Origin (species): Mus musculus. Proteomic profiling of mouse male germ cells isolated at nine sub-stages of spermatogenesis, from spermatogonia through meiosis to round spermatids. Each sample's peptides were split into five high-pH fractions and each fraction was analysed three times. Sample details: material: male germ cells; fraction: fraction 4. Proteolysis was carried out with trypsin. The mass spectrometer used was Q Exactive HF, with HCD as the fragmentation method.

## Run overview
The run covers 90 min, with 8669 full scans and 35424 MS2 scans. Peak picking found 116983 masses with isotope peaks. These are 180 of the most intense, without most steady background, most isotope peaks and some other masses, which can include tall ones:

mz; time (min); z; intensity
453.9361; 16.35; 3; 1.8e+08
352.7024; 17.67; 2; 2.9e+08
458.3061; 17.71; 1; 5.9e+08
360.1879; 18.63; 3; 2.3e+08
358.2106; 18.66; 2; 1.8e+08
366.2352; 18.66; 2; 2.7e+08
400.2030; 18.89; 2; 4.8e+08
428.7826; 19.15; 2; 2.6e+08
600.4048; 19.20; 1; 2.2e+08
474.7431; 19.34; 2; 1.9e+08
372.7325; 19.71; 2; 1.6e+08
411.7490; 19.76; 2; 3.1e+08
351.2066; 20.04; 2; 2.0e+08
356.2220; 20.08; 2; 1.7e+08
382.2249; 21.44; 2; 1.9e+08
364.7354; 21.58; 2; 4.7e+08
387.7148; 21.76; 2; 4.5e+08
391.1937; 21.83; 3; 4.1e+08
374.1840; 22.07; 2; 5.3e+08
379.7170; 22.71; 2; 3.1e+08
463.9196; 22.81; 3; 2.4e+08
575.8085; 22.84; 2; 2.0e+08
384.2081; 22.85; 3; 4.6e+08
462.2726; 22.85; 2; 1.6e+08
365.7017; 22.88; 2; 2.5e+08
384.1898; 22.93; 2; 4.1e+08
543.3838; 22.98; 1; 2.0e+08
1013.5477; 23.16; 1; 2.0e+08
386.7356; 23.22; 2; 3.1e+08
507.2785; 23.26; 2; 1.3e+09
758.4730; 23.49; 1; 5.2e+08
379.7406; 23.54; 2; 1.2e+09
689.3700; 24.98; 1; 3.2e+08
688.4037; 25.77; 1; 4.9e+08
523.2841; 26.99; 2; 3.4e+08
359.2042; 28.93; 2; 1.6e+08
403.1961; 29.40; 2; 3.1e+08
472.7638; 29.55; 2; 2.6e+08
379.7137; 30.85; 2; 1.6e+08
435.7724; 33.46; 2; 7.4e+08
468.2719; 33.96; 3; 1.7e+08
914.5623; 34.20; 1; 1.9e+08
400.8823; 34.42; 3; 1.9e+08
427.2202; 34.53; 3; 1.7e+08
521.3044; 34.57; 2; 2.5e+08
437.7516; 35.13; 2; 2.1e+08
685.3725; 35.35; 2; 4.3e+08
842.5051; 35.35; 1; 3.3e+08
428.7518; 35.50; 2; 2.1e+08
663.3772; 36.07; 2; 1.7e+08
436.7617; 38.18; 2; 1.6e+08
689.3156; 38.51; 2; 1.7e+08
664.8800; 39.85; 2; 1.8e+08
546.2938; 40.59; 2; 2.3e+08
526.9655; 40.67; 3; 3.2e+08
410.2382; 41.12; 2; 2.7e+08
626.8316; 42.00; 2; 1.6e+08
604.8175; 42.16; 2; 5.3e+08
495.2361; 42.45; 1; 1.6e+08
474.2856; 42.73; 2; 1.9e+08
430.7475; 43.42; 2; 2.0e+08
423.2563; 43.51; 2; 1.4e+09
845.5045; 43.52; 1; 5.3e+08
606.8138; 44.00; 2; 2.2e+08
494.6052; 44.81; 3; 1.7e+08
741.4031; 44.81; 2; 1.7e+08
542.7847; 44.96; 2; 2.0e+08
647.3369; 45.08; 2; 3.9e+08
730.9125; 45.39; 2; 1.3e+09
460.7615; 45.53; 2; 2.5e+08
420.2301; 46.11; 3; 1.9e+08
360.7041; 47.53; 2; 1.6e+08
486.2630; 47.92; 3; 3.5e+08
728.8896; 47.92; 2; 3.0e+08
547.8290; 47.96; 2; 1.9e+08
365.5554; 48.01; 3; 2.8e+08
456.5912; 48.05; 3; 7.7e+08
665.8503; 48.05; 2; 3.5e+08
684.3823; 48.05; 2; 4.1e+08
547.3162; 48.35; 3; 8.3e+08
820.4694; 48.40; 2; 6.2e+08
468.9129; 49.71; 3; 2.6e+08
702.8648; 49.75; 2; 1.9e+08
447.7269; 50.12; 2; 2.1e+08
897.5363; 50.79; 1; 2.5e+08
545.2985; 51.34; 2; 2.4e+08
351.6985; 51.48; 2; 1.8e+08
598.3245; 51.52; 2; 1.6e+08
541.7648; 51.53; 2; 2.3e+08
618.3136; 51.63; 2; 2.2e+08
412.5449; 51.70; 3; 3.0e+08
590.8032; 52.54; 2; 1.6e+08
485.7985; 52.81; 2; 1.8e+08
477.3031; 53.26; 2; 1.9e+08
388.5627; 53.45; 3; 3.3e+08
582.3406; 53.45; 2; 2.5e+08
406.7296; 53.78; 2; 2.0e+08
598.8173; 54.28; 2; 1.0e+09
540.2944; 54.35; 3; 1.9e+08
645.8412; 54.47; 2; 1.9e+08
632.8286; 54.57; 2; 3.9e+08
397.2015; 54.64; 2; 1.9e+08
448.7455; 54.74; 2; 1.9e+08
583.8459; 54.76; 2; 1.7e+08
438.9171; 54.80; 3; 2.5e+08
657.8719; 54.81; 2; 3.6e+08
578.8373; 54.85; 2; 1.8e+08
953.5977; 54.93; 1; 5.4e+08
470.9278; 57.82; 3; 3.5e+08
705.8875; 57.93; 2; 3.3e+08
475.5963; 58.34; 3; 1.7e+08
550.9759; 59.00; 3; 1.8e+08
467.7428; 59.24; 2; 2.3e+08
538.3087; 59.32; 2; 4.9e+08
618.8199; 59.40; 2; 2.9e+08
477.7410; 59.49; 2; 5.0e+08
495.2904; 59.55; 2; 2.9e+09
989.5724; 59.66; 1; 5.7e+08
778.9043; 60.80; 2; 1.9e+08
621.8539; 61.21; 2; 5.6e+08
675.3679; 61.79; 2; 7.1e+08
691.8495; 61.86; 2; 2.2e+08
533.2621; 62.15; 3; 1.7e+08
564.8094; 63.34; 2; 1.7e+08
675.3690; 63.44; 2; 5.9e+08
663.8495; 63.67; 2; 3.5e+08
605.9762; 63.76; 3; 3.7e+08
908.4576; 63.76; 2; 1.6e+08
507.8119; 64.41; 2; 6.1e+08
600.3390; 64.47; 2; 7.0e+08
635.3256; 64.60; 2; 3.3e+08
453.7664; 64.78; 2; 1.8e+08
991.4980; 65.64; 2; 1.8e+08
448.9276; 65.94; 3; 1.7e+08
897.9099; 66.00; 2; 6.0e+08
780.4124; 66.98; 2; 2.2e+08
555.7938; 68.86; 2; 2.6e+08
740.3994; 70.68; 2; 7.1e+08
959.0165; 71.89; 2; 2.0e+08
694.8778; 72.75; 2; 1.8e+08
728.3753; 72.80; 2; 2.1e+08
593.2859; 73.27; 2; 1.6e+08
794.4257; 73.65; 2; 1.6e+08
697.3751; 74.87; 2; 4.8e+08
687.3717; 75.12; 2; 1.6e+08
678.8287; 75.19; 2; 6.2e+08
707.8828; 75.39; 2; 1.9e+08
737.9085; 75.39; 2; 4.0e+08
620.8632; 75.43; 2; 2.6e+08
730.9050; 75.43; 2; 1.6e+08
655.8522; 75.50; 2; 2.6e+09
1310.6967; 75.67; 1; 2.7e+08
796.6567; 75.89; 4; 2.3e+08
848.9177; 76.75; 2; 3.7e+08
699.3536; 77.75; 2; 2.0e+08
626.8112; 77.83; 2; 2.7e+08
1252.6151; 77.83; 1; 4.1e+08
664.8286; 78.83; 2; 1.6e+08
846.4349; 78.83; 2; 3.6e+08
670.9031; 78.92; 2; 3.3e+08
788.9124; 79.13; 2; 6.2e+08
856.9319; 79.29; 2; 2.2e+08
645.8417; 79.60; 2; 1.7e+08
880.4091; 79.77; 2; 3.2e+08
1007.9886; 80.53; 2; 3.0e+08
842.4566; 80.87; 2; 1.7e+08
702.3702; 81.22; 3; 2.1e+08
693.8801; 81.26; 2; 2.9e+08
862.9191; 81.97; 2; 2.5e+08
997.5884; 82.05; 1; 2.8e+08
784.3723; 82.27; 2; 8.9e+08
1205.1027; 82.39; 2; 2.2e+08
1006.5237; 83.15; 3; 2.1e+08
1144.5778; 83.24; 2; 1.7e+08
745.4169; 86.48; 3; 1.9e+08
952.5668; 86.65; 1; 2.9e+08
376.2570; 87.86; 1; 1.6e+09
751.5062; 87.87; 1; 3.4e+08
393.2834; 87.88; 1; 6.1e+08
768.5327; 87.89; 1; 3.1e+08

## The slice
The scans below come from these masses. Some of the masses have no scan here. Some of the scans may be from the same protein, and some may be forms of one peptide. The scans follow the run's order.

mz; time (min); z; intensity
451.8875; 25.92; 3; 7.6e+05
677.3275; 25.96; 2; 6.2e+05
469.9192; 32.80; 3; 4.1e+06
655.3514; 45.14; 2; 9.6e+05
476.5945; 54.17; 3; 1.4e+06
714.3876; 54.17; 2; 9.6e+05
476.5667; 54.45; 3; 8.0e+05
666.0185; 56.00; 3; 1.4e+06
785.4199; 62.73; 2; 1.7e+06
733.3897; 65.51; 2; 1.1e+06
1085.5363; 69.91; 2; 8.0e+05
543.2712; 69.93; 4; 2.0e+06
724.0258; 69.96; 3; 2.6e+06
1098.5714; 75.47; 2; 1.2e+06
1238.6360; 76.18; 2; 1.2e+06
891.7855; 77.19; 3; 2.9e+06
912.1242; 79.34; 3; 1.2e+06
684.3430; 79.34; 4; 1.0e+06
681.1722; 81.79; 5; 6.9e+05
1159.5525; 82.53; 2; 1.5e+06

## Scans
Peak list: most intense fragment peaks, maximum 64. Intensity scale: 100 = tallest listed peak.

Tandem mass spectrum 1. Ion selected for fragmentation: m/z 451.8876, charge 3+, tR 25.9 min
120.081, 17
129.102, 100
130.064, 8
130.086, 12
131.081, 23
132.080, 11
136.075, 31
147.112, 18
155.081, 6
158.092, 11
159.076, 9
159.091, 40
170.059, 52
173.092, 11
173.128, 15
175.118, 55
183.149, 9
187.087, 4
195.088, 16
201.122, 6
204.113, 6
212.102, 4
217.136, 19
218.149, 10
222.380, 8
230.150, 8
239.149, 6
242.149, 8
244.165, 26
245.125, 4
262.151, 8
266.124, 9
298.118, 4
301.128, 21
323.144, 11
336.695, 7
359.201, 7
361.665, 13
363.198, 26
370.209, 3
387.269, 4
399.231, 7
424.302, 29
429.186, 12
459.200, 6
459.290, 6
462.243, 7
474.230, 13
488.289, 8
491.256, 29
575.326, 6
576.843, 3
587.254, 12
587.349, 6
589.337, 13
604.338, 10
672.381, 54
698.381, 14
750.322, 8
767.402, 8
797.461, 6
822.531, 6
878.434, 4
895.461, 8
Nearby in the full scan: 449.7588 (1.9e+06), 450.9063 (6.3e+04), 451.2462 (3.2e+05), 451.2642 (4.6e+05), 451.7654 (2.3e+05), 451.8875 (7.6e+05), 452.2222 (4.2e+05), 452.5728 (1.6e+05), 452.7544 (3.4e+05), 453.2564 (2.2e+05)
Fragment matches:
- y1 +R, 175.118
- y2 +S, 262.151
- y3 +T, 363.198
- y4 +Q, 491.256
- y5 +L, 604.338
- y6 +Y, 767.402
- y7 +Q, 895.461
- b2 +SA, 159.076
- b4 +YH, 459.200
- b5 +Q, 587.254
- b6 +Y, 750.322
- y1-17, 158.092
- y2-17, 245.125
- y4-17, 474.230
- y7-17, 878.434
- a2, 131.081
- YHQ internal, 429.186
- imm Y, 136.075
Leading candidate: SAYHQYLQTSR
Chance of being right: 99%

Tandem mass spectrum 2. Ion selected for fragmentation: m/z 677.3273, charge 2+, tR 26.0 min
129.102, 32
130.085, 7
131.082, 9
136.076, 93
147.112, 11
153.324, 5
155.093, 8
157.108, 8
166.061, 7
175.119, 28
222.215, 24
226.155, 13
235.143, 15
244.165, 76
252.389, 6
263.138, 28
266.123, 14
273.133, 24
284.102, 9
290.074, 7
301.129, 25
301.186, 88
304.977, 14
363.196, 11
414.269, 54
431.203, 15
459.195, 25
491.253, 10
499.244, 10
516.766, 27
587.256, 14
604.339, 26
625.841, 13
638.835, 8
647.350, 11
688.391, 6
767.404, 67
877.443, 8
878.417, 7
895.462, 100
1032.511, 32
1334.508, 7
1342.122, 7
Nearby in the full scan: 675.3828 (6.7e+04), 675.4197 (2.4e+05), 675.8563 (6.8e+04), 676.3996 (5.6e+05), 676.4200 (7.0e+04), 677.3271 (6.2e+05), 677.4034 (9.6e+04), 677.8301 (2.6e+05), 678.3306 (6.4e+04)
Same neutral mass as scan 1, in a different charge state and at about the same time. The peaks in common include scan 1's b4, b5, y1, y3, y4, y5, y6 and y7.
Fragment matches:
- y1 +R, 175.119
- y3 +TS, 363.196
- y4 +Q, 491.253
- y5 +L, 604.339
- y6 +Y, 767.404
- y7 +Q, 895.462
- y8 +H, 1032.511
- y8(2+), 516.766
- b4, 459.195
- b5 +Q, 587.256
- y1-18, 157.108
- y7-18, 877.443
- a2, 131.082
- a4, 431.203
- HQ internal, 266.123
- YH-28 internal, 273.133
- YH internal, 301.129
- imm Y, 136.076
Leading candidate: SAYHQYLQTSR
Chance of being right: 99%

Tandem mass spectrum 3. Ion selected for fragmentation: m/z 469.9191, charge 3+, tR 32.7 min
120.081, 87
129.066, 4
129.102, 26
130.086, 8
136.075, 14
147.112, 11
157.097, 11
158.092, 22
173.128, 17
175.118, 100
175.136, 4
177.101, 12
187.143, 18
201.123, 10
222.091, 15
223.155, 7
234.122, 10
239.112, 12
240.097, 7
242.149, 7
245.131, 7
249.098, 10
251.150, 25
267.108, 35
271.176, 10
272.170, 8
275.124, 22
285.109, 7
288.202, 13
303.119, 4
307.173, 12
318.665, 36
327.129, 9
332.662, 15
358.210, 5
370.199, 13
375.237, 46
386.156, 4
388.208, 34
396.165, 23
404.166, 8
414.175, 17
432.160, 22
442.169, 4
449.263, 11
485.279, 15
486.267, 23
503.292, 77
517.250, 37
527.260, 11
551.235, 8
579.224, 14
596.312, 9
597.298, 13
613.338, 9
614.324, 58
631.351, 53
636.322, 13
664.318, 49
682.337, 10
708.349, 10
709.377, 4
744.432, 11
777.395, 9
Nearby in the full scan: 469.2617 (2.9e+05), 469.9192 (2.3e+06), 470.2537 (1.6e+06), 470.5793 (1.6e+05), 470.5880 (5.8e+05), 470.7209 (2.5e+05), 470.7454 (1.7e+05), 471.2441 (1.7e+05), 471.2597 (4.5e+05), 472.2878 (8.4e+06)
Fragment matches:
- y1 +R, 175.118
- y2 +L, 288.202
- y3 +S, 375.237
- y4 +Q, 503.292
- y5 +Q, 631.351
- y6 +L, 744.432
- b2 +LH, 251.150
- b3 +H, 388.208
- b4 +E, 517.250
- b5 +F, 664.318
- b5(2+), 332.662
- b6 +L, 777.395
- y1-17, 158.092
- y2-17, 271.176
- y3-17, 358.210
- y4-18, 485.279
- y4-17, 486.267
- y5-18, 613.338
- y5-17, 614.324
- y5-18(2+), 307.173
- b3-18, 370.199
- a2, 223.155
- a5, 636.322
- SL-28 internal, 173.128
- SL internal, 201.123
- HE-28 internal, 239.112
- LQ internal, 242.149
- HE-18 internal, 249.098
- HE internal, 267.108
- HH internal, 275.124
- HHE-18 internal, 386.156
- HEF-18 internal, 396.165
- HHE internal, 404.166
- HEF internal, 414.175
- HEFL internal, 527.260
- HHEF internal, 551.235
- imm F, 120.081
Leading candidate: LHHEFLQQSLR
Chance of being right: 99%

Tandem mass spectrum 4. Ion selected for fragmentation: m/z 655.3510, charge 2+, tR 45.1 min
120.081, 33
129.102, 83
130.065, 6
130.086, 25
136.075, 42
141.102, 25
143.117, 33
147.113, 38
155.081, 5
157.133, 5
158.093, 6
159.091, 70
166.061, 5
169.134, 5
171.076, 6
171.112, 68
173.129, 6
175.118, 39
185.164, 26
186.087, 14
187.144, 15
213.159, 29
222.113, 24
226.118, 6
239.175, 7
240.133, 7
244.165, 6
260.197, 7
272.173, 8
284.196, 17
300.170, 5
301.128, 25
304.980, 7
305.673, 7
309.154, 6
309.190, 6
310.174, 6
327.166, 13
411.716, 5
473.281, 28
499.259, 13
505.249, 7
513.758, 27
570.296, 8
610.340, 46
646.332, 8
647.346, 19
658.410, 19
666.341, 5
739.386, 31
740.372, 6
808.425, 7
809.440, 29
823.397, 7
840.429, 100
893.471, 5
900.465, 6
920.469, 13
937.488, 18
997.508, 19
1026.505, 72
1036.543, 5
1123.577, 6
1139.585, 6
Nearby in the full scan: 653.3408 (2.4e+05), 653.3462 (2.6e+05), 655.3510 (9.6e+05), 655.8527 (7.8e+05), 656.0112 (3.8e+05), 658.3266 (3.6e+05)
Fragment matches:
- y1 +R, 175.118
- y4 +GQL, 473.281
- y5 +H, 610.340
- y5(2+), 305.673
- y6 +E, 739.386
- y7 +T, 840.429
- y8 +W, 1026.505
- y8(2+), 513.758
- y9 +L, 1139.585
- y9(2+), 570.296
- b2 +VA, 171.112
- b3 +L, 284.196
- y1-17, 158.093
- y7-17, 823.397
- y7-18(2+), 411.716
- y8-17(2+), 505.249
- a2, 143.117
- GQ internal, 186.087
- LW-28 internal, 272.173
- LW internal, 300.170
- imm W, 159.091
Leading candidate: VALWTEHGQLR
Chance of being right: 99%

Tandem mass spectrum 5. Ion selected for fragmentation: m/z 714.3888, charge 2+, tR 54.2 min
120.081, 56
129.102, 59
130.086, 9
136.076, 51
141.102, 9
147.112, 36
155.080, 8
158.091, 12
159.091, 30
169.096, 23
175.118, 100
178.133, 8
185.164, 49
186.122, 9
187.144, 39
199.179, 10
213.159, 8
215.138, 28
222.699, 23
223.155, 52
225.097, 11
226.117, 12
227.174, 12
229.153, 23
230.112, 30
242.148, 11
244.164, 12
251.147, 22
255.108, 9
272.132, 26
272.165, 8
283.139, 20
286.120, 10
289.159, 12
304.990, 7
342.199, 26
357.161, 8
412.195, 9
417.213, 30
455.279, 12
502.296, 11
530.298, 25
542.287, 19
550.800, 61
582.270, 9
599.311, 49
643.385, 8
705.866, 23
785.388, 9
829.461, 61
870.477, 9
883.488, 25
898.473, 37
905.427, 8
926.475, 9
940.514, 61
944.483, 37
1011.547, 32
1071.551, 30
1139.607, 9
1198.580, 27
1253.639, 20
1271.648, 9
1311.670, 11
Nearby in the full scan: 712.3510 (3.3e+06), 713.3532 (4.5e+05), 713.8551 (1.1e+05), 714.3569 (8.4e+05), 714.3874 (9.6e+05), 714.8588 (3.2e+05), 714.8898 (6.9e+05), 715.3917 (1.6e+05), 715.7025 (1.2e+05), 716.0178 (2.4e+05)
Fragment matches:
- y1 +R, 175.118
- y2 +N, 289.159
- y3 +Q, 417.213
- y4 +L, 530.298
- y5 +L, 643.385
- y6 +W, 829.461
- y7 +D, 944.483
- y8(2+) +R, 550.800
- b2 +VL, 213.159
- b5 +DRD, 599.311
- b6 +W, 785.388
- b7 +L, 898.473
- b8 +L, 1011.547
- b9 +Q, 1139.607
- b10 +N, 1253.639
- y1-17, 158.091
- y2-17, 272.132
- y7-18, 926.475
- y8-17(2+), 542.287
- y9-17, 1198.580
- y10-17, 1311.670
- a2, 185.164
- a7, 870.477
- parent-17(2+), 705.866
- LL-28 internal, 199.179
- LL internal, 227.174
- LQ internal, 242.148
- imm W, 159.091
Leading candidate: VLDRDWLLQNR
Chance of being right: 99%
Probable second peptide in the scan: MGPAMGPALGAGIER (2+, m/z 714.36): b3 286.120, y9 883.488, y10 940.514, y11 1071.551

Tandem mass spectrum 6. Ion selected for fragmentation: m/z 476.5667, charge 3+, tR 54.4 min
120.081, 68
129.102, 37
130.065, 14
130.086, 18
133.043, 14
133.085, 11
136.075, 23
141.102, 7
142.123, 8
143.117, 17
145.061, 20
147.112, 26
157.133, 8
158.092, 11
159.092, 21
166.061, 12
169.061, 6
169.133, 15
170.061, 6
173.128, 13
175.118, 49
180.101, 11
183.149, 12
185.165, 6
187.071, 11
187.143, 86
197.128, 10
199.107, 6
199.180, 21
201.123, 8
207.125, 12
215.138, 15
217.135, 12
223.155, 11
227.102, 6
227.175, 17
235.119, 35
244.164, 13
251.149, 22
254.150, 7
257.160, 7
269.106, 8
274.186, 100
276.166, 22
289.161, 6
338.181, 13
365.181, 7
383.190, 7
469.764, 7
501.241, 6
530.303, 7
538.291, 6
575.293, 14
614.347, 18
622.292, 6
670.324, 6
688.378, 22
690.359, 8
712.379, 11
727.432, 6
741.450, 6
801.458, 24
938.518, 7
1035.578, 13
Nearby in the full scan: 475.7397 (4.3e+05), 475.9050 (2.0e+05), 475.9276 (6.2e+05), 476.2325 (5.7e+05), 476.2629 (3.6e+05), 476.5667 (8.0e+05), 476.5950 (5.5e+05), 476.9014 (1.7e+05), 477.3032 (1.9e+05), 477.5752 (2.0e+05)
Fragment matches:
- y1 +R, 175.118
- y2 +V, 274.186
- y4 +WD, 575.293
- y5 +L, 688.378
- y6 +L, 801.458
- y7 +H, 938.518
- y7(2+), 469.764
- y8 +P, 1035.578
- y11(2+) +GSC(cam), 670.324
- b2 +SG, 145.061
- y1-17, 158.092
- y2-17, 257.160
- imm C(cam), 133.043
- imm W, 159.092
Leading candidate: SGSC(cam)PHLLWDVR picked at isotope +1
Chance of being right: 99%

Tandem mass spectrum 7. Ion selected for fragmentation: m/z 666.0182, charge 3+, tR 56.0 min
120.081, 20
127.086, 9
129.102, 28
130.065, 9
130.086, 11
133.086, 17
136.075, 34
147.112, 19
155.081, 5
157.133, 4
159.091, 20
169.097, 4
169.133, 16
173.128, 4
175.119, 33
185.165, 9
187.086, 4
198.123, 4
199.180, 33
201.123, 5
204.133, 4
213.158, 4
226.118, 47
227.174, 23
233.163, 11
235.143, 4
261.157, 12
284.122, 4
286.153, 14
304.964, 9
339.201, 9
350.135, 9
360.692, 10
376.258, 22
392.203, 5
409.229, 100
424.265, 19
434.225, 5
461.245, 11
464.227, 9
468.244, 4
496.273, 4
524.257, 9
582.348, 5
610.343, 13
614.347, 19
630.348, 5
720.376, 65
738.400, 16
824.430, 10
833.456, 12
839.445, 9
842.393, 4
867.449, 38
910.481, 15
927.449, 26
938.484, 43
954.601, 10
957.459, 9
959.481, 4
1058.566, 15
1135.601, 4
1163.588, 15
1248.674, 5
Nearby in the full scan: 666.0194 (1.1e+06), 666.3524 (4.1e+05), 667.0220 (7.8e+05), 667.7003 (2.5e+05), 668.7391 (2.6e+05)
Fragment matches:
- y1 +R, 175.119
- y3 +PH, 409.229
- y4 +D, 524.257
- y6 +PV, 720.376
- y6(2+), 360.692
- y7 +L, 833.456
- y9 +PQ, 1058.566
- b4, 424.265
- b5 +W, 610.343
- b6 +Q, 738.400
- b7 +E, 867.449
- b7(2+), 434.225
- b8 +A, 938.484
- b10 +PQ, 1163.588
- y3-17, 392.203
- a5, 582.348
- a7, 839.445
- a8, 910.481
- a10, 1135.601
- GP-28 internal, 127.086
- GP internal, 155.081
- AP internal, 169.097
- PQ-28 internal, 198.123
- PQ internal, 226.118
- PQL internal, 339.201
- imm W, 159.091
Leading candidate: RGPIWQEAPQLPVDPHR
Chance of being right: 99%

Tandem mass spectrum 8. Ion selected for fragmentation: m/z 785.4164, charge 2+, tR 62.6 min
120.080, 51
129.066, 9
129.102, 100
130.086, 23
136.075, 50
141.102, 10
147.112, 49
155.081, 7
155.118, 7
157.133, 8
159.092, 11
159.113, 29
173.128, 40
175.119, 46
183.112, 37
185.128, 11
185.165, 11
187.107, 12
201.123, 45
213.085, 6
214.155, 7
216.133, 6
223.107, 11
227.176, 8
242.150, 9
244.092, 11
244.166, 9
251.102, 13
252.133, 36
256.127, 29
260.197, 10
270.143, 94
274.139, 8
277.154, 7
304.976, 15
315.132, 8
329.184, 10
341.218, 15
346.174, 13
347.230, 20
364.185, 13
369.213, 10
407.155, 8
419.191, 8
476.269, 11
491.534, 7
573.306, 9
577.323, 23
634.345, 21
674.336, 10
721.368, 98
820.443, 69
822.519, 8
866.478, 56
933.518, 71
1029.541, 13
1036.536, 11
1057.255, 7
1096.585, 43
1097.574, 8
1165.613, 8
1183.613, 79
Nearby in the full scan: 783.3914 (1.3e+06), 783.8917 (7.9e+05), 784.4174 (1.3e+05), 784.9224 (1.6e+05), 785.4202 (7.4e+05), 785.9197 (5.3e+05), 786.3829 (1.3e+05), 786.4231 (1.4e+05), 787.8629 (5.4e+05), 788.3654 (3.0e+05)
Fragment matches:
- y1 +K, 147.112
- y2 +I, 260.197
- y3 +S, 347.230
- y4 +E, 476.269
- y5 +T, 577.323
- y6 +G, 634.345
- y7 +S, 721.368
- y8 +V, 820.443
- y9 +L, 933.518
- y10 +Y, 1096.585
- y11 +S, 1183.613
- b2 +LS, 201.123
- y1-18, 129.102
- y1-17, 130.086
- y11-18, 1165.613
- b2-18, 183.112
- b3-18, 270.143
- b4-18, 369.213
- a2, 173.128
- SV-28 internal, 159.113
- SV internal, 187.107
- SY-28 internal, 223.107
- SY internal, 251.102
- SSV-18 internal, 256.127
- SSV internal, 274.139
- YL internal, 277.154
- SYL-18 internal, 346.174
- SYL internal, 364.185
- imm Y, 136.075
Leading candidate: LSSVSYLVSGTESIK
Chance of being right: 99%

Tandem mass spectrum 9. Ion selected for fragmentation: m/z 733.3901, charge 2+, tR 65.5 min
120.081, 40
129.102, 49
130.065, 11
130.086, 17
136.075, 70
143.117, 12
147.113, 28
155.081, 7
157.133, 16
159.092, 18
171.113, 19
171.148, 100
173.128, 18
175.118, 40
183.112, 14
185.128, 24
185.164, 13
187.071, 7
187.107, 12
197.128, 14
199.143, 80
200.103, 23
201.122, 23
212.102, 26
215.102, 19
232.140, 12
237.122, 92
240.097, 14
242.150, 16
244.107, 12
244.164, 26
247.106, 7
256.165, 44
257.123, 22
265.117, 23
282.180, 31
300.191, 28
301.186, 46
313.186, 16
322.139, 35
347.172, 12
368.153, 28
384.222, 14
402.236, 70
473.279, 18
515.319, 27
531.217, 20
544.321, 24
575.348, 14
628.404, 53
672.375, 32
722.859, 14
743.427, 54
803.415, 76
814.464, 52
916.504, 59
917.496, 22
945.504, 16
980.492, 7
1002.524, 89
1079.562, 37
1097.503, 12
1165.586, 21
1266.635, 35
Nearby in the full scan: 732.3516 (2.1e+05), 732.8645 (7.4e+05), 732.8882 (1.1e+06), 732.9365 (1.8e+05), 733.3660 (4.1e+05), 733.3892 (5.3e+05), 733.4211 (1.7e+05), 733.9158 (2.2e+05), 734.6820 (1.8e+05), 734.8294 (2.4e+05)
Fragment matches:
- y1 +R, 175.118
- y8, 1002.524
- y9 +Y, 1165.586
- y10 +T, 1266.635
- b3 +KAT, 301.186
- b2-17, 183.112
- imm Y, 136.075
Leading candidate: KATYDIEVNTRR
Chance of being right: 45%
Probable second peptide in the scan: EGAQYLMQAAGLGR (2+, m/z 732.86): b2 187.071, y2 232.140, y5 473.279, y7 672.375, y8 803.415, y10 1079.562

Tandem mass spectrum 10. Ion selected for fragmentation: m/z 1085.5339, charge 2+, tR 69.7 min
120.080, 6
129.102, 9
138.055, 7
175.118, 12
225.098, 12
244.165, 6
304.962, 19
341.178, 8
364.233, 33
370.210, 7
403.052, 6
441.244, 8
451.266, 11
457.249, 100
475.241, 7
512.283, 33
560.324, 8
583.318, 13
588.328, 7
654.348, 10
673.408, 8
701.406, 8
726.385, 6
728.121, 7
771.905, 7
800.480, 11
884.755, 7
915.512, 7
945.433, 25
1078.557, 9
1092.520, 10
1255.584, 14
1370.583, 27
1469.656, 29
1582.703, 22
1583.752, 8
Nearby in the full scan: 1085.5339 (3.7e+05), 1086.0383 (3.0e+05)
Fragment matches:
- y1 +R, 175.118
- y4 +GPQ, 457.249
- y8, 945.433
- y9 +F, 1092.520
- y10 +Y, 1255.584
- y11 +D, 1370.583
- y12 +V, 1469.656
- b3 +ILH, 364.233
- b4 +S, 451.266
- b5 +H, 588.328
- b6 +L, 701.406
- b7 +V, 800.480
- b8 +D, 915.512
- b9 +Y, 1078.557
- a6, 673.408
- HS internal, 225.098
- LHSH internal, 475.241
- imm F, 120.080
Leading candidate: ILHSHLVDYFPEFDGPQR
Chance of being right: 99%

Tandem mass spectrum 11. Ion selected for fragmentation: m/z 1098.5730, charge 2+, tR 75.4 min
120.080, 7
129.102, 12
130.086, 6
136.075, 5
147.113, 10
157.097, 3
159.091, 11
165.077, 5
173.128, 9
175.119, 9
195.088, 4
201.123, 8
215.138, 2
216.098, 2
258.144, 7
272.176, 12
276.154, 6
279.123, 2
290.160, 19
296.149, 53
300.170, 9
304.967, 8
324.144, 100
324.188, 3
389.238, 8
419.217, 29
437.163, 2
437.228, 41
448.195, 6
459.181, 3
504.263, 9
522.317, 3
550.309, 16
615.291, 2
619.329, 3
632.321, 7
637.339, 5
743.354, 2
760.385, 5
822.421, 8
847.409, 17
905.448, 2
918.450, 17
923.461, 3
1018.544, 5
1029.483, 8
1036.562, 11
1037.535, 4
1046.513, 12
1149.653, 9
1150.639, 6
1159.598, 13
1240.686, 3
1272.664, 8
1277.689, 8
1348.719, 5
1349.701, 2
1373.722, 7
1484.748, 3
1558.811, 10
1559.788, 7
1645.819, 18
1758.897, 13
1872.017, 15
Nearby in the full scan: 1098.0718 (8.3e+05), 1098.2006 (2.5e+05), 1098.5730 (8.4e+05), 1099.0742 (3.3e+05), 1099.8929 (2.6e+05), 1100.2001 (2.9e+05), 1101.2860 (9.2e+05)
Fragment matches:
- y1 +K, 147.113
- y2 +E, 276.154
- y3 +L, 389.238
- y4 +D, 504.263
- y5 +Q, 632.321
- y6 +Q, 760.385
- y7 +S, 847.409
- y8 +A, 918.450
- y9 +Q, 1046.513
- y10 +L, 1159.598
- y11 +L, 1272.664
- y12 +T, 1373.722
- y14 +GQ, 1558.811
- y15 +S, 1645.819
- y16 +I, 1758.897
- y17 +I, 1872.017
- b2 +HW, 324.144
- b3 +I, 437.228
- b4 +I, 550.309
- b5 +S, 637.339
- b7 +GQ, 822.421
- b8 +T, 923.461
- b9 +L, 1036.562
- b10 +L, 1149.653
- b11 +Q, 1277.689
- b12 +A, 1348.719
- y1-18, 129.102
- y1-17, 130.086
- y2-18, 258.144
- y5-17, 615.291
- y6-17, 743.354
- y9-17, 1029.483
- y13-17, 1484.748
- b3-18, 419.217
- b5-18, 619.329
- b8-18, 905.448
- b9-18, 1018.544
- a2, 296.149
- a4, 522.317
- IS-28 internal, 173.128
- IS internal, 201.123
- TL internal, 215.138
- SQ internal, 216.098
- WI-28 internal, 272.176
- WI internal, 300.170
- SQQD internal, 459.181
- imm W, 159.091
Leading candidate: HWIISGQTLLQASQQDLEK picked at isotope +1
Chance of being right: 99%

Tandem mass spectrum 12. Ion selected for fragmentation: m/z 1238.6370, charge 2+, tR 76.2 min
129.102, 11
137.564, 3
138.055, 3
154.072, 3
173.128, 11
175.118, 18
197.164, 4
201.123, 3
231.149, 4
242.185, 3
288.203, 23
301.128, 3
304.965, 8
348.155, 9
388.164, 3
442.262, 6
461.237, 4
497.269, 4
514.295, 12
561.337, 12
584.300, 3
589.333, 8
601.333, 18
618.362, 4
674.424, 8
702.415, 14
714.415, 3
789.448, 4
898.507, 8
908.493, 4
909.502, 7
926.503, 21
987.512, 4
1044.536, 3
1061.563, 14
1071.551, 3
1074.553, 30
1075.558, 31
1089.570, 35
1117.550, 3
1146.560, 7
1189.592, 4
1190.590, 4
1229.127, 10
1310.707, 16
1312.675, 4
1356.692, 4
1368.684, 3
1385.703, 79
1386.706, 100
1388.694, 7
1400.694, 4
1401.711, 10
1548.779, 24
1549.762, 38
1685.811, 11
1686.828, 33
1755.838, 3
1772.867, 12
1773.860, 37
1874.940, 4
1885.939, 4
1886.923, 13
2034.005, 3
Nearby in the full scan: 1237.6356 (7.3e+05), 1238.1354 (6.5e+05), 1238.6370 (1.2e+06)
Fragment matches:
- y1 +R, 175.118
- y2 +L, 288.203
- y4 +PE, 514.295
- y5 +S, 601.333
- y6 +I, 714.415
- y8 +SW, 987.512
- y9 +S, 1074.553
- y10 +D, 1189.592
- y12 +PV, 1385.703
- y13 +Y, 1548.779
- y14 +H, 1685.811
- y15 +S, 1772.867
- y16 +L, 1885.939
- b2 +KI, 242.185
- b4 +EA, 442.262
- b5 +F, 589.333
- b6 +L, 702.415
- b7 +S, 789.448
- b8 +H, 926.503
- b9 +Y, 1089.570
- b12 +PVD, 1400.694
- y4-17, 497.269
- y5-17, 584.300
- y12-17, 1368.684
- y15-17, 1755.838
- b8-18, 908.493
- b9-18, 1071.551
- a5, 561.337
- a6, 674.424
- a8, 898.507
- parent-17(2+), 1229.127
- LS-28 internal, 173.128
- LS internal, 201.123
- HY internal, 301.128
- EAF internal, 348.155
- SHY internal, 388.164
- IEAF internal, 461.237
- b8-18 isotope, 909.502
- y9 isotope, 1075.558
- y10 isotope, 1190.590
- y12 isotope, 1386.706
- y14 isotope, 1686.828
- y15 isotope, 1773.860
Leading candidate: KIEAFLSHYPVDSSWISPELR picked at isotope +2
Chance of being right: 99%

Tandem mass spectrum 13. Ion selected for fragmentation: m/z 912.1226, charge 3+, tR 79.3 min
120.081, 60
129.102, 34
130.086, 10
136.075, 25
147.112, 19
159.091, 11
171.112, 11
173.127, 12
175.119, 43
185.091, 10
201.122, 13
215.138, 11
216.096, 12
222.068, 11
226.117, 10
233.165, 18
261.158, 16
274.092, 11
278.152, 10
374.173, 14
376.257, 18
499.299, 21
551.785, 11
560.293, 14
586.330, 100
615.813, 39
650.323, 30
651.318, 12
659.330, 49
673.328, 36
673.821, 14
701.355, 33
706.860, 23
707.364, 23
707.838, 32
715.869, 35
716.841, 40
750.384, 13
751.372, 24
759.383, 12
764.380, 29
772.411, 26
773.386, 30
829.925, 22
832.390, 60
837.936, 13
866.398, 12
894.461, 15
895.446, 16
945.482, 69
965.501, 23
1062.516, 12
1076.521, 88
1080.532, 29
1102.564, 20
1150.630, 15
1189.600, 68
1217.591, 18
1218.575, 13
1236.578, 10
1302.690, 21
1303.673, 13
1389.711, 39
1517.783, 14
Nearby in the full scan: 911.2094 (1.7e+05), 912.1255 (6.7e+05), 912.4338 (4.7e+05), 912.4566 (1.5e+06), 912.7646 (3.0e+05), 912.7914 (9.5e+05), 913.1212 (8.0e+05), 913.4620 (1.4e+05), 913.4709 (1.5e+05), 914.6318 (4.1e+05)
Fragment matches:
- y1 +R, 175.119
- y4 +PLN, 499.299
- y5 +S, 586.330
- y6 +D, 701.355
- y7 +M, 832.390
- y8 +L, 945.482
- y9 +M, 1076.521
- y10 +L, 1189.600
- y11 +L, 1302.690
- y12 +S, 1389.711
- y13 +Q, 1517.783
- b7, 751.372
- b8 +D, 866.398
- b10 +IT, 1080.532
- b11 +H, 1217.591
- b12(2+) +Q, 673.328
- b13(2+) +S, 716.841
- b14(2+) +L, 773.386
- b15(2+) +L, 829.925
- b16(2+) +M, 895.446
- y13-18(2+), 750.384
- b10-18, 1062.516
- b13-18(2+), 707.838
- b14-18(2+), 764.380
- a2, 185.091
- SL-28 internal, 173.127
- SL internal, 201.122
- IT internal, 215.138
- QS internal, 216.096
Leading candidate: DPGEVRPDITHQSLLMLMDSPLNR
Chance of being right: 99%

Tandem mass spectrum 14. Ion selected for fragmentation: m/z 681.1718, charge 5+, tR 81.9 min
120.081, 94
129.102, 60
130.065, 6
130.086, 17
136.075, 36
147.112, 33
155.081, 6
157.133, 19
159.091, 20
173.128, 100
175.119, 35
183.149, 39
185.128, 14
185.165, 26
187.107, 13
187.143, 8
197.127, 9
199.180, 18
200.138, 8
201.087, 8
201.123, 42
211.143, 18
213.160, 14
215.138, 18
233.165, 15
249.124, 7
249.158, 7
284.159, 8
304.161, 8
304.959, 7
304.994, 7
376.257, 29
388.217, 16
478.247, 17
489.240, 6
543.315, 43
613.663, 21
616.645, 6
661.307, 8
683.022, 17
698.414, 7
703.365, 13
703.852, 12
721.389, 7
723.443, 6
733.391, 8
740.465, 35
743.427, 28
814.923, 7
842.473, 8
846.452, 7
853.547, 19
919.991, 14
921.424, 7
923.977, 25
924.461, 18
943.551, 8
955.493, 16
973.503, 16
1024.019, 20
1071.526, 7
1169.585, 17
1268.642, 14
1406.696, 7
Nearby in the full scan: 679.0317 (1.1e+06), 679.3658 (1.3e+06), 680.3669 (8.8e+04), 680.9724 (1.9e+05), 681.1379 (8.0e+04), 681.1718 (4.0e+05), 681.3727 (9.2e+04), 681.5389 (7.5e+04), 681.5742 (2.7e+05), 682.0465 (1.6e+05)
Fragment matches:
- y1 +R, 175.119
- y2 +E, 304.161
- y8, 955.493
- y8(2+), 478.247
- y10 +VD, 1169.585
- y11 +V, 1268.642
- y12(2+) +H, 703.365
- y16(2+), 923.977
- y17(2+) +V, 973.503
- y18(2+) +T, 1024.019
- y18(3+), 683.022
- b7, 740.465
- b8 +I, 853.547
- b7-17, 723.443
Leading candidate: KIVLATNIAETSITVNDIVHVVDSGLHKEER picked at isotope +1
Chance of being right: 90%

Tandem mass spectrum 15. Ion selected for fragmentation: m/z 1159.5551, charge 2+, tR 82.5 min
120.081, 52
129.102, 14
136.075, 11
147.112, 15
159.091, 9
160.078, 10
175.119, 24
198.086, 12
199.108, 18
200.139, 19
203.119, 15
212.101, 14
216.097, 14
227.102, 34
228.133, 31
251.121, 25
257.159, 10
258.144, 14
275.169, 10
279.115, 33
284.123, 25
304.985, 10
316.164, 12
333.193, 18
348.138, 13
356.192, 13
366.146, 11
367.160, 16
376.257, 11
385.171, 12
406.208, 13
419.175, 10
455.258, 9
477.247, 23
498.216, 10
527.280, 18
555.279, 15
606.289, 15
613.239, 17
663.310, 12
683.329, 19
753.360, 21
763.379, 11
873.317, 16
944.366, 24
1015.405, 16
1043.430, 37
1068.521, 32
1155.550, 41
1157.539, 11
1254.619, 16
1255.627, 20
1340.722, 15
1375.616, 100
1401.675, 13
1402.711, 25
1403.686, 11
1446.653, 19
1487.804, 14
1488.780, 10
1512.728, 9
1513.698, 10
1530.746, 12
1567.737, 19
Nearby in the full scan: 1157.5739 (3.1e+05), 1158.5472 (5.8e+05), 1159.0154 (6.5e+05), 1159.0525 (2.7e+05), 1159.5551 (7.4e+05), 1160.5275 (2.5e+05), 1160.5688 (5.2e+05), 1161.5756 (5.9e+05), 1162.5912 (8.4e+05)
Fragment matches:
- y1 +K, 147.112
- y2 +Q, 275.169
- y3 +M, 406.208
- y4 +A, 477.247
- y5 +E, 606.289
- y6 +F, 753.360
- y9 +PFA, 1068.521
- y10 +S, 1155.550
- y11 +V, 1254.619
- y12 +F, 1401.675
- y1-18, 129.102
- y2-18, 257.159
- y2-17, 258.144
- y13-17, 1512.728
- GTG-18 internal, 198.086
- GTG internal, 216.097
- PEG internal, 284.123
- PFA internal, 316.164
- TPEG internal, 385.171
- PEGTGL internal, 555.279
- PFAFEA internal, 663.310
- imm F, 120.081
- y11 isotope, 1255.627
Leading candidate: MTPEGTGLQFVSPFAFEAMQK picked at isotope +2
Chance of being right: 98%

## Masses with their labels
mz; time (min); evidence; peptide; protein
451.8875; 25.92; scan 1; SAYHQYLQTSR; Crybg3
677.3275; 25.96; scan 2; SAYHQYLQTSR; Crybg3
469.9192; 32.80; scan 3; LHHEFLQQSLR; Med23
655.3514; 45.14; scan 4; VALWTEHGQLR; Crybg3
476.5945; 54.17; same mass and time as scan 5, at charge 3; VLDRDWLLQNR; Crybg3
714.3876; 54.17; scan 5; VLDRDWLLQNR; Crybg3
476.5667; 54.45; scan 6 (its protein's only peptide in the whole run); SGSC(cam)PHLLWDVR picked at isotope +1; Dcaf6 (rests on one peptide)
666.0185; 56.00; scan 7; RGPIWQEAPQLPVDPHR; Dhx30
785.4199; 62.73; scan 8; LSSVSYLVSGTESIK; Crybg3
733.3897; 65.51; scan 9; KATYDIEVNTRR (only a guess); Flot1, if the peptide is right
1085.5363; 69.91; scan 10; ILHSHLVDYFPEFDGPQR; Gna11
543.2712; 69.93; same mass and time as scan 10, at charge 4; ILHSHLVDYFPEFDGPQR; Gna11
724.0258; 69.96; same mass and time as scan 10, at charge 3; ILHSHLVDYFPEFDGPQR; Gna11
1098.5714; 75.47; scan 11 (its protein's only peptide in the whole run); HWIISGQTLLQASQQDLEK picked at isotope +1; Ppfibp1 (rests on one peptide)
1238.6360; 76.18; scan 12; KIEAFLSHYPVDSSWISPELR picked at isotope +2; Dhx30
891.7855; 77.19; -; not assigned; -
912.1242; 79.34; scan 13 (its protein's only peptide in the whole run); DPGEVRPDITHQSLLMLMDSPLNR; Emg1 (rests on one peptide)
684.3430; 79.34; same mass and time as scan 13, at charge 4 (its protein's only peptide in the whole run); DPGEVRPDITHQSLLMLMDSPLNR; Emg1 (rests on one peptide)
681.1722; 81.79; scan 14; KIVLATNIAETSITVNDIVHVVDSGLHKEER picked at isotope +1; Dhx30
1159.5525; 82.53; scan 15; MTPEGTGLQFVSPFAFEAMQK picked at isotope +2; Ints2

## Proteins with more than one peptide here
- Scans 1, 2, 4, 5 and 8: 4 peptides of Beta-gamma crystallin domain containing 3 (Crybg3, A0A338P6N4). These scans cover residues 1362-1376, 2215-2225, 2337-2347 and 2889-2899 of its 2952 residues.
- Scans 7, 12 and 14: 3 peptides of ATP-dependent RNA helicase DHX30 (Dhx30, Q99PU8). These scans cover residues 380-400, 447-463 and 749-779 of its 1217 residues.